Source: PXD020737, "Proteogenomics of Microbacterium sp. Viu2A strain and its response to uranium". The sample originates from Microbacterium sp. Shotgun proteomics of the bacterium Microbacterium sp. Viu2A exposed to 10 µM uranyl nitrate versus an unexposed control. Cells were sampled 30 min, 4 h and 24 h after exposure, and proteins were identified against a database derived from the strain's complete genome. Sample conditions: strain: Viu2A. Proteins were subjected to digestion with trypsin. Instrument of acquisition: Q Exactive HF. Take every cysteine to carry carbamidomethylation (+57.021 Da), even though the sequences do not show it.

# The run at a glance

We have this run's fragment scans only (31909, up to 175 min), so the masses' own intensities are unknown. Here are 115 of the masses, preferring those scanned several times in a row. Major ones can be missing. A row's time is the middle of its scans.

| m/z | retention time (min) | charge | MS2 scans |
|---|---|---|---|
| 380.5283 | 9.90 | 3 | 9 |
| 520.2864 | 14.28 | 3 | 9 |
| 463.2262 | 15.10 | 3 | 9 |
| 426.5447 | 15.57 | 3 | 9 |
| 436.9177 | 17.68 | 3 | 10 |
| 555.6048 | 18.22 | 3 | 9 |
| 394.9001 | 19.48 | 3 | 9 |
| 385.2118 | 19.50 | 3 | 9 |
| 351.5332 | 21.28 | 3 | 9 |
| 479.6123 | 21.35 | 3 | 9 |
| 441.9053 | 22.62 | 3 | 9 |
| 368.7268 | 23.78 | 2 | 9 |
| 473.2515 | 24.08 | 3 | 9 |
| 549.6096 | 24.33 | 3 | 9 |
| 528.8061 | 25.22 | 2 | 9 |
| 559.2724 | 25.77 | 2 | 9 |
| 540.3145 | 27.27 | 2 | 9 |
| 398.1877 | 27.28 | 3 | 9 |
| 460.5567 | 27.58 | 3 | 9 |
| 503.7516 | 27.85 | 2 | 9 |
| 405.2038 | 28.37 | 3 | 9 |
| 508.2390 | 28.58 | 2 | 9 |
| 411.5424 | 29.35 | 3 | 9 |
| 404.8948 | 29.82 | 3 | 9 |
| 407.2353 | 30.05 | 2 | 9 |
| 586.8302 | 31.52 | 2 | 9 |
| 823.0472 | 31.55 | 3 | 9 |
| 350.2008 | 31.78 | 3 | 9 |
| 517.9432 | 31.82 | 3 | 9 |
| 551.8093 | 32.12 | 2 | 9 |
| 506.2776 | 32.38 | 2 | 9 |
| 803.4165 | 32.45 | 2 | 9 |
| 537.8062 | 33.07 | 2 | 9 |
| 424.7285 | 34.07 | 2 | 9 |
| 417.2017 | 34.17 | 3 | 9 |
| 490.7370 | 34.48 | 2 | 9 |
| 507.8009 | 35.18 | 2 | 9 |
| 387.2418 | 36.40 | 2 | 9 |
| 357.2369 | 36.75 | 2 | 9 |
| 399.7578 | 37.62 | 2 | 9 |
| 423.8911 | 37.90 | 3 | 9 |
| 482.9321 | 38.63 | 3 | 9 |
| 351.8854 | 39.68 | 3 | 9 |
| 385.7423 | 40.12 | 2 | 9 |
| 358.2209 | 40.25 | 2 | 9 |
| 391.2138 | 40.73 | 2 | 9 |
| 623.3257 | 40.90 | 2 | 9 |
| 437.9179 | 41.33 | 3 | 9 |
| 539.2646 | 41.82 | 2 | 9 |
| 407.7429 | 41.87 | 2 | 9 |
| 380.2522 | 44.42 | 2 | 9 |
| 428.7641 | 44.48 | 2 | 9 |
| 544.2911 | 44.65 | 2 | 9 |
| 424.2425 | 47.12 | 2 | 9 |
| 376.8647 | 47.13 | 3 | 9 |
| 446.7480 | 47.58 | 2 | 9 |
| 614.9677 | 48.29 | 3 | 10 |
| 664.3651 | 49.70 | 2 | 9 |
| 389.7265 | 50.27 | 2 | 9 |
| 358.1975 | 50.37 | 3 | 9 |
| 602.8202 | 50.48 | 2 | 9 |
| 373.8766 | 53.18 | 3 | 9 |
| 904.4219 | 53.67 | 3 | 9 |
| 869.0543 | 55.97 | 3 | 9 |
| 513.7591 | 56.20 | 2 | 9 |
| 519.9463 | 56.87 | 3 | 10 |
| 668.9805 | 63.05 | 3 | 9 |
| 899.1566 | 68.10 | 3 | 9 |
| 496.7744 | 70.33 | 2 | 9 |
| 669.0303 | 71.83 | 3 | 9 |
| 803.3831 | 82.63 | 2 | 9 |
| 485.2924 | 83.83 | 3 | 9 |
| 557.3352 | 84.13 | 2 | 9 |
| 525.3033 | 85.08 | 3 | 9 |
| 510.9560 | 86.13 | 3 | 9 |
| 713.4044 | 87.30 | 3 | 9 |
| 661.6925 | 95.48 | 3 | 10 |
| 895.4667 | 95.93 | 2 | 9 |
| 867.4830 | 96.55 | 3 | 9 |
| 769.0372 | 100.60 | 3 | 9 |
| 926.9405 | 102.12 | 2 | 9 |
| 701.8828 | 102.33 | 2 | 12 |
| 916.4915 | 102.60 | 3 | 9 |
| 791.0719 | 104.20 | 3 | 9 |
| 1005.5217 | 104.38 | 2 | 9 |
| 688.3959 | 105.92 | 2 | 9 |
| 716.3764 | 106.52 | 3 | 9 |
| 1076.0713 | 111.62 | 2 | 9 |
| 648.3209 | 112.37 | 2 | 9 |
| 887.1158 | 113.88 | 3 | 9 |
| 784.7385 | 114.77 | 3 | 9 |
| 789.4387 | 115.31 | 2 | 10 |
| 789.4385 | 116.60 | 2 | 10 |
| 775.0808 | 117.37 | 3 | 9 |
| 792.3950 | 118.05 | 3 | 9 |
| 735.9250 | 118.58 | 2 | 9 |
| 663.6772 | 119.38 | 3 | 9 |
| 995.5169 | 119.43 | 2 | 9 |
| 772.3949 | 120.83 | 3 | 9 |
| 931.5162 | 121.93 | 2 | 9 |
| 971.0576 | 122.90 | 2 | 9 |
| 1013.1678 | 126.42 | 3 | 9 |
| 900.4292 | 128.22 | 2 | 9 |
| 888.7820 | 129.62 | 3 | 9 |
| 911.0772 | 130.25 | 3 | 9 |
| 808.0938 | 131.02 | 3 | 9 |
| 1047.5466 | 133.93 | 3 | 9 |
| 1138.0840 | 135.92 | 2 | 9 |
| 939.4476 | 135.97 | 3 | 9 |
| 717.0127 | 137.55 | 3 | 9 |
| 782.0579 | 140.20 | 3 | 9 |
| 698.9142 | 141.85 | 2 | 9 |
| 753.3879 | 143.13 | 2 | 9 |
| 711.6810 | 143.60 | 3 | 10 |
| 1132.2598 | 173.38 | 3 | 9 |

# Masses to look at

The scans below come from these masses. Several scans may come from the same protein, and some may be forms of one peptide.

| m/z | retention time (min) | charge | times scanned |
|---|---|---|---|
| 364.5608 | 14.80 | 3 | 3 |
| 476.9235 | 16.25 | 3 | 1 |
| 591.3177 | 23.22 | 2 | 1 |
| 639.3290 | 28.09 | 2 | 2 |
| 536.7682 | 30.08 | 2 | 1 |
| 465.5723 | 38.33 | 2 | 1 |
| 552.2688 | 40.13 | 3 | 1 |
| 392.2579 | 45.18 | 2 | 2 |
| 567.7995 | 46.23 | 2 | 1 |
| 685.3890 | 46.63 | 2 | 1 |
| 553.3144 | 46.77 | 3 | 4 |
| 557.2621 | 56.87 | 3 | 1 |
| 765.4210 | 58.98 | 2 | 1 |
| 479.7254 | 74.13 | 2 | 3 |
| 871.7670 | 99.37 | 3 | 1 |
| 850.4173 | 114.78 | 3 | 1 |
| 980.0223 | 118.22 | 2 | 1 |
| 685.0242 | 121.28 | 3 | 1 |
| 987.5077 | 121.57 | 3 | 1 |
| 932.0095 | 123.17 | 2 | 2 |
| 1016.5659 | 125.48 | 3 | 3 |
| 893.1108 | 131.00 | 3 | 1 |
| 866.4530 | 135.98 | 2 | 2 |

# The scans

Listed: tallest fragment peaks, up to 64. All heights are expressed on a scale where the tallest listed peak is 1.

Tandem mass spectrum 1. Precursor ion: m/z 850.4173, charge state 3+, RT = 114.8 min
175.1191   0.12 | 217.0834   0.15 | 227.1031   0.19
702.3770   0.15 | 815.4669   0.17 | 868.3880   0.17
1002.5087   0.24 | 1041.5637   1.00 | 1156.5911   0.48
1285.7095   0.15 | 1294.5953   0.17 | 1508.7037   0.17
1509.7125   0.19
Fragment annotation:
* 1041.5637 = y9
* 1156.5911 = y10
* 1509.7125 = b13 13C
* 227.1031 = internal PE
* 1508.7037 = b13
* 868.3880 = b7
* 815.4669 = y7
* 1294.5953 = b11
* 217.0834 = b2
* 702.3770 = y6
* 175.1191 = y1
Proposed sequence: TDRYFNAPLSEVDPEIAEVLDR
Conf.: high
Other contenders: none

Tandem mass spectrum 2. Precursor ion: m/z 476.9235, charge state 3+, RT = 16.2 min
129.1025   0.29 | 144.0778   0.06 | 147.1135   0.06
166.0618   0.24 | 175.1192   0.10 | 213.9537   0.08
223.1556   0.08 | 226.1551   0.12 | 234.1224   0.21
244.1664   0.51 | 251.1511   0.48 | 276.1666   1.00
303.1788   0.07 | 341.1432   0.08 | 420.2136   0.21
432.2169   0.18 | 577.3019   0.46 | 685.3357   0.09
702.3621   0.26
Fragment annotation:
* 276.1666 = y2
* 577.3019 = b11(2+)
* 702.3621 = b7
* 420.2136 = b8(2+)
* 175.1192 = y1
Proposed sequence: (+42.01)-LLSASTSHGTRTR
Conf.: high
Other contenders: none

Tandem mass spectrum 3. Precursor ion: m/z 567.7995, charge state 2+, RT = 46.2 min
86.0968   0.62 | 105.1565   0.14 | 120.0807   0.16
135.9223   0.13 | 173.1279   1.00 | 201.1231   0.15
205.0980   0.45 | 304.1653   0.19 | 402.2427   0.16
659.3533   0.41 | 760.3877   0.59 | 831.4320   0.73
Fragment annotation:
* 831.4320 = y8
* 760.3877 = y7
* 205.0980 = b2
* 659.3533 = y6
* 304.1653 = b3
* 402.2427 = y3
* 120.0807 = immonium F
Proposed sequence: FGVATAADVQR
Conf.: very high
Other contenders: none

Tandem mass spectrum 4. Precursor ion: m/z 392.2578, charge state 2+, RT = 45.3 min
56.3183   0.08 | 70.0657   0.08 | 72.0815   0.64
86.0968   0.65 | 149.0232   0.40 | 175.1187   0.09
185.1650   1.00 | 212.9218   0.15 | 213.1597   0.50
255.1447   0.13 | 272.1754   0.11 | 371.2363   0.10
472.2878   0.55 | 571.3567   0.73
Fragment annotation:
* 185.1650 = a2
* 571.3567 = y5
* 86.0968 = immonium L/I
* 72.0815 = immonium V
* 472.2878 = y4
* 213.1597 = b2
* 255.1447 = y2-NH3
* 371.2363 = y3
* 175.1187 = y1
* 70.0657 = immonium P
Proposed sequence: VIVTVPR
Conf.: low
Other contenders: VLVTVPR (low)
These differ only by I and L, which have the same mass.

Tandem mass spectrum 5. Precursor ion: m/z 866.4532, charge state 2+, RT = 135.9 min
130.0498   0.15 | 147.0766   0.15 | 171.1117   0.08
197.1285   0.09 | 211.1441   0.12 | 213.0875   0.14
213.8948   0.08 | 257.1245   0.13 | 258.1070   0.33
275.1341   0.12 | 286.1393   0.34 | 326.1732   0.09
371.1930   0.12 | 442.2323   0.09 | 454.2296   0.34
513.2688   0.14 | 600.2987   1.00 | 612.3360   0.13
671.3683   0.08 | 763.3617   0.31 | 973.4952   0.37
Fragment annotation:
* 600.2987 = y5
* 973.4952 = y8
* 454.2296 = internal PDLQ
* 286.1393 = b3
* 258.1070 = y2-NH3
* 763.3617 = y6
* 130.0498 = y1-NH3
* 147.0766 = y1
* 213.0875 = internal PD
* 257.1245 = y2-H2O
* 612.3360 = b7
* 371.1930 = y3-NH3
* 275.1341 = y2
* 211.1441 = internal PL
* 326.1732 = internal PDL
Proposed sequence: VDALAAAFPLYPDLQQ
Conf.: high
Other contenders: none

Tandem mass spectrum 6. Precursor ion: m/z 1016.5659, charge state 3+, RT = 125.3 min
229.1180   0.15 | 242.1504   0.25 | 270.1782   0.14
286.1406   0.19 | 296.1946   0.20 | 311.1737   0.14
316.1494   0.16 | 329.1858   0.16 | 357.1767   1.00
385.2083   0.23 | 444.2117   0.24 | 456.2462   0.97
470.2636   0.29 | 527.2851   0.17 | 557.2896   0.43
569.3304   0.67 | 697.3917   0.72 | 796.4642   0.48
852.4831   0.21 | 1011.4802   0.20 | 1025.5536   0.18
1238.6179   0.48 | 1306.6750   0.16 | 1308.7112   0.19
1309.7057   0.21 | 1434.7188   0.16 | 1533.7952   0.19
Fragment annotation: -
Proposed sequence: no confident match

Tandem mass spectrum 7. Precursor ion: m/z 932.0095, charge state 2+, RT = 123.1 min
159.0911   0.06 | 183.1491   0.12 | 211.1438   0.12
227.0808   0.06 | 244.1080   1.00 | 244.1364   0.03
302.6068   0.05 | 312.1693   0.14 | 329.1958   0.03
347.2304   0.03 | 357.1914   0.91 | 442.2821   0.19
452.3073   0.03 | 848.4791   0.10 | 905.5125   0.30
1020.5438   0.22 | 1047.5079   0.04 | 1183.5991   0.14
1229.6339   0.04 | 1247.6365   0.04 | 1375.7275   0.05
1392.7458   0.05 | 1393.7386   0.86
Fragment annotation:
* 244.1080 = b2
* 357.1914 = b3
* 1393.7386 = y12 13C
* 905.5125 = y8
* 183.1491 = internal IP-CO
* 211.1438 = internal IP
* 848.4791 = y7
* 159.0911 = immonium W
* 1375.7275 = y12-NH3
* 1392.7458 = y12
* 347.2304 = y3
* 329.1958 = a3
Proposed sequence: WGLIPLYNGPQIYTVK selected as M+1
Conf.: moderate
Other contenders: none

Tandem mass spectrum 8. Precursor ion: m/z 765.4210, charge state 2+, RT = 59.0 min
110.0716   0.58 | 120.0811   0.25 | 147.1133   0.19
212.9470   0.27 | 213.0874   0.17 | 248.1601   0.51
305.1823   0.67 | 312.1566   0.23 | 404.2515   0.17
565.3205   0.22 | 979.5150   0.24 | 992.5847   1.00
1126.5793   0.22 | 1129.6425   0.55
Fragment annotation:
* 992.5847 = y10
* 305.1823 = y3
* 110.0716 = immonium H
* 1129.6425 = y11
* 248.1601 = y2
* 120.0811 = immonium F
* 979.5150 = b10
* 312.1566 = b3-H2O
* 1126.5793 = b11
* 565.3205 = y11(2+)
* 147.1133 = y1
* 404.2515 = y4
* 213.0874 = b2-H2O
Proposed sequence: ETVAHGGTILFVGTK
Conf.: very high
Other contenders: none

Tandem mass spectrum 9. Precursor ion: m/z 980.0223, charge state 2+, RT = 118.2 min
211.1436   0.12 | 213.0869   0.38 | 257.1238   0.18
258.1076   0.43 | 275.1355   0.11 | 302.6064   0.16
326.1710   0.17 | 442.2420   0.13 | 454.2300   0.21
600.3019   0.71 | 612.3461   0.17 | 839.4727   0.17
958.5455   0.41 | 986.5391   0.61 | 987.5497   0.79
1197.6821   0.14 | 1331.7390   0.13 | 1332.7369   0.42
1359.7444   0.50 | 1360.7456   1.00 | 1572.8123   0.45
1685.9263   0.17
Against scan 5, the neutral mass is about 227.14 Da heavier. The peaks in common include scan 5's y2 and y5. Moved by the same mass: scan 5's b7 to 839.4727 (b9 here).
Fragment annotation:
* 600.3019 = y5
* 986.5391 = b10
* 1359.7444 = b13
* 258.1076 = y2-NH3
* 958.5455 = a10
* 454.2300 = internal PDLQ
* 257.1238 = y2-H2O
* 326.1710 = internal PDL
* 839.4727 = b9
* 442.2420 = b4
* 275.1355 = y2
Proposed sequence: ARVDALAAAFPLYPDLQQ
Conf.: high
Other contenders: none

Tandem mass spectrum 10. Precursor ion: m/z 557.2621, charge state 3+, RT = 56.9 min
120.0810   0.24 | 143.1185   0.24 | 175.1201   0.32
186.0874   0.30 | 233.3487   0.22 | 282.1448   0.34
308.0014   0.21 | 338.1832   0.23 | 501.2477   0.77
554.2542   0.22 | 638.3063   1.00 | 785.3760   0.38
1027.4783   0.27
Fragment annotation:
* 638.3063 = y4
* 501.2477 = y3
* 785.3760 = y5
* 282.1448 = b3-NH3
* 175.1201 = y1
* 186.0874 = b2
* 1027.4783 = y7
* 120.0810 = immonium F
* 338.1832 = y2
* 554.2542 = b6-H2O
Proposed sequence: QGLADSANQFHYYR
Conf.: very high
Other contenders: none

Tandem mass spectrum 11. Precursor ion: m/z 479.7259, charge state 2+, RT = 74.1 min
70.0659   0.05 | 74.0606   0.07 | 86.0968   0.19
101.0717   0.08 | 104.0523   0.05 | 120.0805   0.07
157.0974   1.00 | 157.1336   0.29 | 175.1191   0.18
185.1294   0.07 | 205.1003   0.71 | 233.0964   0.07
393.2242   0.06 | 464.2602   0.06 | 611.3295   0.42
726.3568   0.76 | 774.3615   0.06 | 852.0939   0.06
Fragment annotation:
* 726.3568 = y6
* 205.1003 = a2
* 611.3295 = y5
* 175.1191 = y1
* 120.0805 = immonium F
* 233.0964 = b2
* 74.0606 = a1
* 464.2602 = y4
* 393.2242 = y3
* 104.0523 = immonium M
Proposed sequence: TMDFAAFR
Conf.: very high
Other contenders: none

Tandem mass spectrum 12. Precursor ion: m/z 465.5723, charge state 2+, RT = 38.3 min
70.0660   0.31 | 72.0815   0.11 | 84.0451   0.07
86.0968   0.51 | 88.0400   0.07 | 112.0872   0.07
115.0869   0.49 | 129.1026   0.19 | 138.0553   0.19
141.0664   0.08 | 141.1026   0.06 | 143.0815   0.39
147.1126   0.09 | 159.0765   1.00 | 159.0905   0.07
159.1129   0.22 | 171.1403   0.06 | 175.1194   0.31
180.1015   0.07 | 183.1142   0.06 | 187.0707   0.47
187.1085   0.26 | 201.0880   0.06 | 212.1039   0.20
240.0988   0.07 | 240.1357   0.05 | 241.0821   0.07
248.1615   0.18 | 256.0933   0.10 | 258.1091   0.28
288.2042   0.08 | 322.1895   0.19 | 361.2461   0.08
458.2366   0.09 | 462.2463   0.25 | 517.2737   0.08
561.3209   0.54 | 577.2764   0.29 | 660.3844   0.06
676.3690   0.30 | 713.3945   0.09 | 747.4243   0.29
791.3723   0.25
Fragment annotation: -
Proposed sequence: unidentified

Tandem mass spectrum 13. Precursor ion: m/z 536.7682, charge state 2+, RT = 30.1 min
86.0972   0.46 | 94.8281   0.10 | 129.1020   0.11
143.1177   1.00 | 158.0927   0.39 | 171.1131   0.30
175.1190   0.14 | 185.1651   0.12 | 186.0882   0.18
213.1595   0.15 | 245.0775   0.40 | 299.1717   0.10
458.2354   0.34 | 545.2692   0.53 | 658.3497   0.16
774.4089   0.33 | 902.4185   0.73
Fragment annotation:
* 143.1177 = a2
* 902.4185 = y8
* 545.2692 = y5
* 86.0972 = immonium L/I
* 245.0775 = internal DE
* 158.0927 = y1-NH3
* 458.2354 = y4
* 171.1131 = b2
* 658.3497 = y6
* 175.1190 = y1
Proposed sequence: AVDELSPGER
Conf.: very high
Other contenders: none

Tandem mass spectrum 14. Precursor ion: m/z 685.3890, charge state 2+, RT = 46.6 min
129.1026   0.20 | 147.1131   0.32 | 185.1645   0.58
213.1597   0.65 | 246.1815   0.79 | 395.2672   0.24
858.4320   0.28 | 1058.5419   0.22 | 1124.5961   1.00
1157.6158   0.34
Fragment annotation:
* 1124.5961 = b10
* 246.1815 = y2
* 213.1597 = b2
* 185.1645 = a2
* 1157.6158 = y10
* 147.1131 = y1
* 858.4320 = y7
* 395.2672 = b4-H2O
* 1058.5419 = y9
* 129.1026 = y1-H2O
Proposed sequence: VIVTVPREDDVK
Conf.: low
Other contenders: VLVTVPREDDVK (low)
These differ only by I and L, which have the same mass.

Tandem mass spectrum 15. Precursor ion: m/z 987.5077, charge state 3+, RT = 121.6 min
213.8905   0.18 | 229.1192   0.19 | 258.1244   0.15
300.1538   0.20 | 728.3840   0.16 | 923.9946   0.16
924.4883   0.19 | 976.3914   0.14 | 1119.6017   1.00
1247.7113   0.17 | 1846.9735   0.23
Fragment annotation:
* 1119.6017 = y10
* 1846.9735 = y17
* 300.1538 = b3
* 924.4883 = y17(2+) 13C
* 229.1192 = b2
* 1247.7113 = y11
* 923.9946 = y17(2+)
* 258.1244 = internal AW
Proposed sequence: DIAWEGLESIPGVSCVKPQGALYAFPR
Conf.: low
Other contenders: none

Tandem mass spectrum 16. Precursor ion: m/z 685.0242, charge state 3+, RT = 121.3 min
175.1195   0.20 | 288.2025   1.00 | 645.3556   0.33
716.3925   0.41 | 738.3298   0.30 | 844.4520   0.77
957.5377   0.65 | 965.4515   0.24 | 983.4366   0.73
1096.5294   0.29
Fragment annotation:
* 288.2025 = y2
* 844.4520 = y7
* 983.4366 = b10
* 957.5377 = y8
* 716.3925 = y6
* 645.3556 = y5
* 738.3298 = b7
* 1096.5294 = b11
* 175.1195 = y1
Proposed sequence: HSTTPDVTSGIIQAIEDLR
Conf.: high
Other contenders: none

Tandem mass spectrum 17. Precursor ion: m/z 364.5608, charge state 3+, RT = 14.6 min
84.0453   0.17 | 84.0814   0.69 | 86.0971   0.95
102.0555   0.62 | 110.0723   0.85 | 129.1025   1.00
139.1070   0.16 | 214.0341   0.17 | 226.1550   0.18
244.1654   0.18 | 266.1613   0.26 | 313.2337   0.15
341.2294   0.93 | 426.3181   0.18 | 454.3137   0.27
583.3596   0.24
Fragment annotation:
* 129.1025 = y1-H2O
* 86.0971 = immonium L/I
* 341.2294 = b3
* 110.0723 = immonium H
* 84.0814 = immonium K-NH3
* 102.0555 = immonium E
* 454.3137 = b4
* 266.1613 = internal HK
* 583.3596 = b5
* 226.1550 = y2-H2O
* 244.1654 = y2
* 426.3181 = a4
* 84.0453 = immonium E-H2O
* 313.2337 = a3
Proposed sequence: RLAIEHKPK
Conf.: moderate
Other contenders: RLALEHKPK (very low)
These differ only by I and L, which have the same mass.

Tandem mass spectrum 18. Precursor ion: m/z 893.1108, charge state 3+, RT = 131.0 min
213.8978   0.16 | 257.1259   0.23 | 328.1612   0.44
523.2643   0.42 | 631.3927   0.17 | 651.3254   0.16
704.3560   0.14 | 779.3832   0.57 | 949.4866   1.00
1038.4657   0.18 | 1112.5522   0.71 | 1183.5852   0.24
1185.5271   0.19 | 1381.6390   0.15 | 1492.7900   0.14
Fragment annotation:
* 949.4866 = y9
* 1112.5522 = y10
* 779.3832 = y7
* 328.1612 = b4
* 523.2643 = y5
* 1183.5852 = y11
* 257.1259 = b3
* 1185.5271 = b11
* 1038.4657 = b10
* 651.3254 = y6
* 1381.6390 = b13
* 1492.7900 = y14
Proposed sequence: AGQAVGYFEDFPVLAYGIQQGSGFR
Conf.: high
Other contenders: none

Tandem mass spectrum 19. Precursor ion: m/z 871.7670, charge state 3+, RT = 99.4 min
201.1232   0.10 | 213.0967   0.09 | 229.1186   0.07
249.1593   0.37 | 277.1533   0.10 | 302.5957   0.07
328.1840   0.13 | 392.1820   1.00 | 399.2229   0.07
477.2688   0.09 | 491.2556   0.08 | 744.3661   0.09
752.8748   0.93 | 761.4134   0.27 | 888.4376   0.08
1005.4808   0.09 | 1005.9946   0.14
Fragment annotation:
* 392.1820 = b3
* 752.8748 = y13(2+)
* 249.1593 = a2
* 761.4134 = y6
* 328.1840 = internal DIV
* 277.1533 = b2
* 201.1232 = internal DI-CO
* 744.3661 = y13-NH3(2+)
* 1005.4808 = y18(2+)
* 888.4376 = y16(2+)
* 399.2229 = internal DIVA
* 229.1186 = internal DI
Proposed sequence: LYDIVAYGVDPETSTIDMAEVRR
Conf.: high
Other contenders: none

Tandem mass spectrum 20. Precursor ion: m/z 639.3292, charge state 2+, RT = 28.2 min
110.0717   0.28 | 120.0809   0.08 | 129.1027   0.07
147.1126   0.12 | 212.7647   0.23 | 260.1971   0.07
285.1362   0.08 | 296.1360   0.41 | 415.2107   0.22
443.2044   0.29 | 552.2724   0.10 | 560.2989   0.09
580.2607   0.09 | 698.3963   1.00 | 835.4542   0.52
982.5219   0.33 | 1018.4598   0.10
Fragment annotation:
* 698.3963 = y7
* 835.4542 = y8
* 296.1360 = b3
* 982.5219 = y9
* 443.2044 = b4
* 110.0717 = immonium H
* 415.2107 = a4
* 552.2724 = b11(2+)
* 580.2607 = b5
* 560.2989 = y10(2+)
* 120.0809 = immonium F
* 285.1362 = internal HF
Proposed sequence: GTHFHPGVNVGR
Conf.: high
Other contenders: none

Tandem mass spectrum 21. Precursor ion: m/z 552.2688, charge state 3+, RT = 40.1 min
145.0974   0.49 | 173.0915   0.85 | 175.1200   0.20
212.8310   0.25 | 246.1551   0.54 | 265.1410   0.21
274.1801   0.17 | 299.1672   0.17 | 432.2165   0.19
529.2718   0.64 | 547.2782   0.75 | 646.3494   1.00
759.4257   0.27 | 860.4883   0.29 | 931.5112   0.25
Fragment annotation:
* 547.2782 = y11-NH3(2+)
* 529.2718 = y5
* 246.1551 = y2
* 265.1410 = y5(2+)
* 175.1200 = y1
* 432.2165 = y4
Proposed sequence: SGDWVRPGEAAPGEAR
Conf.: high
Other contenders: none

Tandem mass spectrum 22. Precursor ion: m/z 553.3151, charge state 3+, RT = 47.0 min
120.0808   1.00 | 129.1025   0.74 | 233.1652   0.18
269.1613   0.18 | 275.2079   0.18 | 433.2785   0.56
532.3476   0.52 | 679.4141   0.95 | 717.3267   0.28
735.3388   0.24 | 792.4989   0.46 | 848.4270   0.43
Against scan 8, the neutral mass is about 128.10 Da heavier. Moved by the same mass: scan 8's y1 to 275.2079 (y2 here), y3 to 433.2785 (y4 here), y4 to 532.3476 (y5 here).
Fragment annotation:
* 120.0808 = immonium F
* 679.4141 = y6
* 129.1025 = y1-H2O
* 433.2785 = y4
* 532.3476 = y5
* 792.4989 = y7
* 848.4270 = b9-H2O
* 735.3388 = b8-H2O
* 275.2079 = y2
Proposed sequence: ETVAHGGTILFVGTKK
Conf.: high
Other contenders: none

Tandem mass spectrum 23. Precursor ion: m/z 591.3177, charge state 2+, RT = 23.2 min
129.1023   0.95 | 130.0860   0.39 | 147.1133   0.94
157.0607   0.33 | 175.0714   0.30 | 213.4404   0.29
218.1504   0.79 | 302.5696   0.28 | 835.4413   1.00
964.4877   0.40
Fragment annotation:
* 835.4413 = b7
* 129.1023 = y1-H2O
* 147.1133 = y1
* 218.1504 = y2
* 964.4877 = b8
* 130.0860 = y1-NH3
Proposed sequence: REHLAIDEAK
Conf.: high
Other contenders: none

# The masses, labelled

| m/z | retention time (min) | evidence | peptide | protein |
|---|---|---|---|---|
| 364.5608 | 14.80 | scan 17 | RLAIEHKPK (I or L uncertain) | Serine hydroxymethyltransferase (A0ACD4B882) |
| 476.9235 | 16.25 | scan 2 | (+42.01)-LLSASTSHGTRTR | Metallophosphoesterase (A0A147F3W1) |
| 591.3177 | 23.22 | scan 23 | REHLAIDEAK | rpsB |
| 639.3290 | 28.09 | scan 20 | GTHFHPGVNVGR | rpmA |
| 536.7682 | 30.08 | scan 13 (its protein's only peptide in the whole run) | AVDELSPGER | ABC-F family ATP-binding cassette domain-containing protein (A0AAJ5SI41) (rests on one peptide) |
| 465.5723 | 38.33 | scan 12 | unassigned | - |
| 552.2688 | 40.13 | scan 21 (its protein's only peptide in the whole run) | SGDWVRPGEAAPGEAR | moaC (rests on one peptide) |
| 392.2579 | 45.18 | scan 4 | VIVTVPR (I or L uncertain) | purL |
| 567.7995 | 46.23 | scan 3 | FGVATAADVQR | flgK |
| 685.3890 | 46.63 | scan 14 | VIVTVPREDDVK (I or L uncertain) | purL |
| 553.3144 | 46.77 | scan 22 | ETVAHGGTILFVGTKK | rpsB |
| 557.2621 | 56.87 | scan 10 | QGLADSANQFHYYR | Oxidoreductase (A0A4Y4BBV1) |
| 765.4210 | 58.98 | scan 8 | ETVAHGGTILFVGTK | rpsB |
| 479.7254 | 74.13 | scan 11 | TMDFAAFR | Serine hydroxymethyltransferase (A0ACD4B882) |
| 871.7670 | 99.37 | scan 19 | LYDIVAYGVDPETSTIDMAEVRR | Serine hydroxymethyltransferase (A0ACD4B882) |
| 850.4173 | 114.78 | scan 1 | TDRYFNAPLSEVDPEIAEVLDR | Serine hydroxymethyltransferase (A0ACD4B882) |
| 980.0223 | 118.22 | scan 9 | ARVDALAAAFPLYPDLQQ | Serine hydroxymethyltransferase (A0ACD4B882) |
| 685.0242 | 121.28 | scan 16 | HSTTPDVTSGIIQAIEDLR | Hydantoinase (A0A4Y4B6H7) |
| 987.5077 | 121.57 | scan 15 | DIAWEGLESIPGVSCVKPQGALYAFPR (uncertain) | alanine transaminase (A0AAD3ZZD8), if the peptide is right |
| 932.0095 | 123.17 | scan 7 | WGLIPLYNGPQIYTVK selected as M+1 (uncertain) | ABC transporter family substrate-binding protein (A0AAD4A024), if the peptide is right |
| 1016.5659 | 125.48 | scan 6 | unassigned | - |
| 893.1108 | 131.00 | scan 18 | AGQAVGYFEDFPVLAYGIQQGSGFR | ABC transporter permease subunit (A0AAD3X0I1) |
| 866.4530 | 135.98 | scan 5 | VDALAAAFPLYPDLQQ | Serine hydroxymethyltransferase (A0ACD4B882) |

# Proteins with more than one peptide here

- Scans 1, 5, 9, 11, 17 and 19: 6 peptides of Serine hydroxymethyltransferase (NMQ05_05625, A0ACD4B882, Microbacterium maritypicum). These scans cover residues 2-23, 141-171, 183-190 and 407-424 of its 424 residues.
- Scans 4 and 14: 2 peptides of Phosphoribosylformylglycinamidine synthase subunit PurL (purL, A0AAJ5VBL7, Microbacterium maritypicum). These scans cover residues 706-717 of its 776 residues.
- Scans 8, 22 and 23: 3 peptides of 30S ribosomal protein S2 (rpsB, A0ACD4B1K3, Microbacterium maritypicum). These scans cover residues 59-74 and 169-178 of its 316 residues.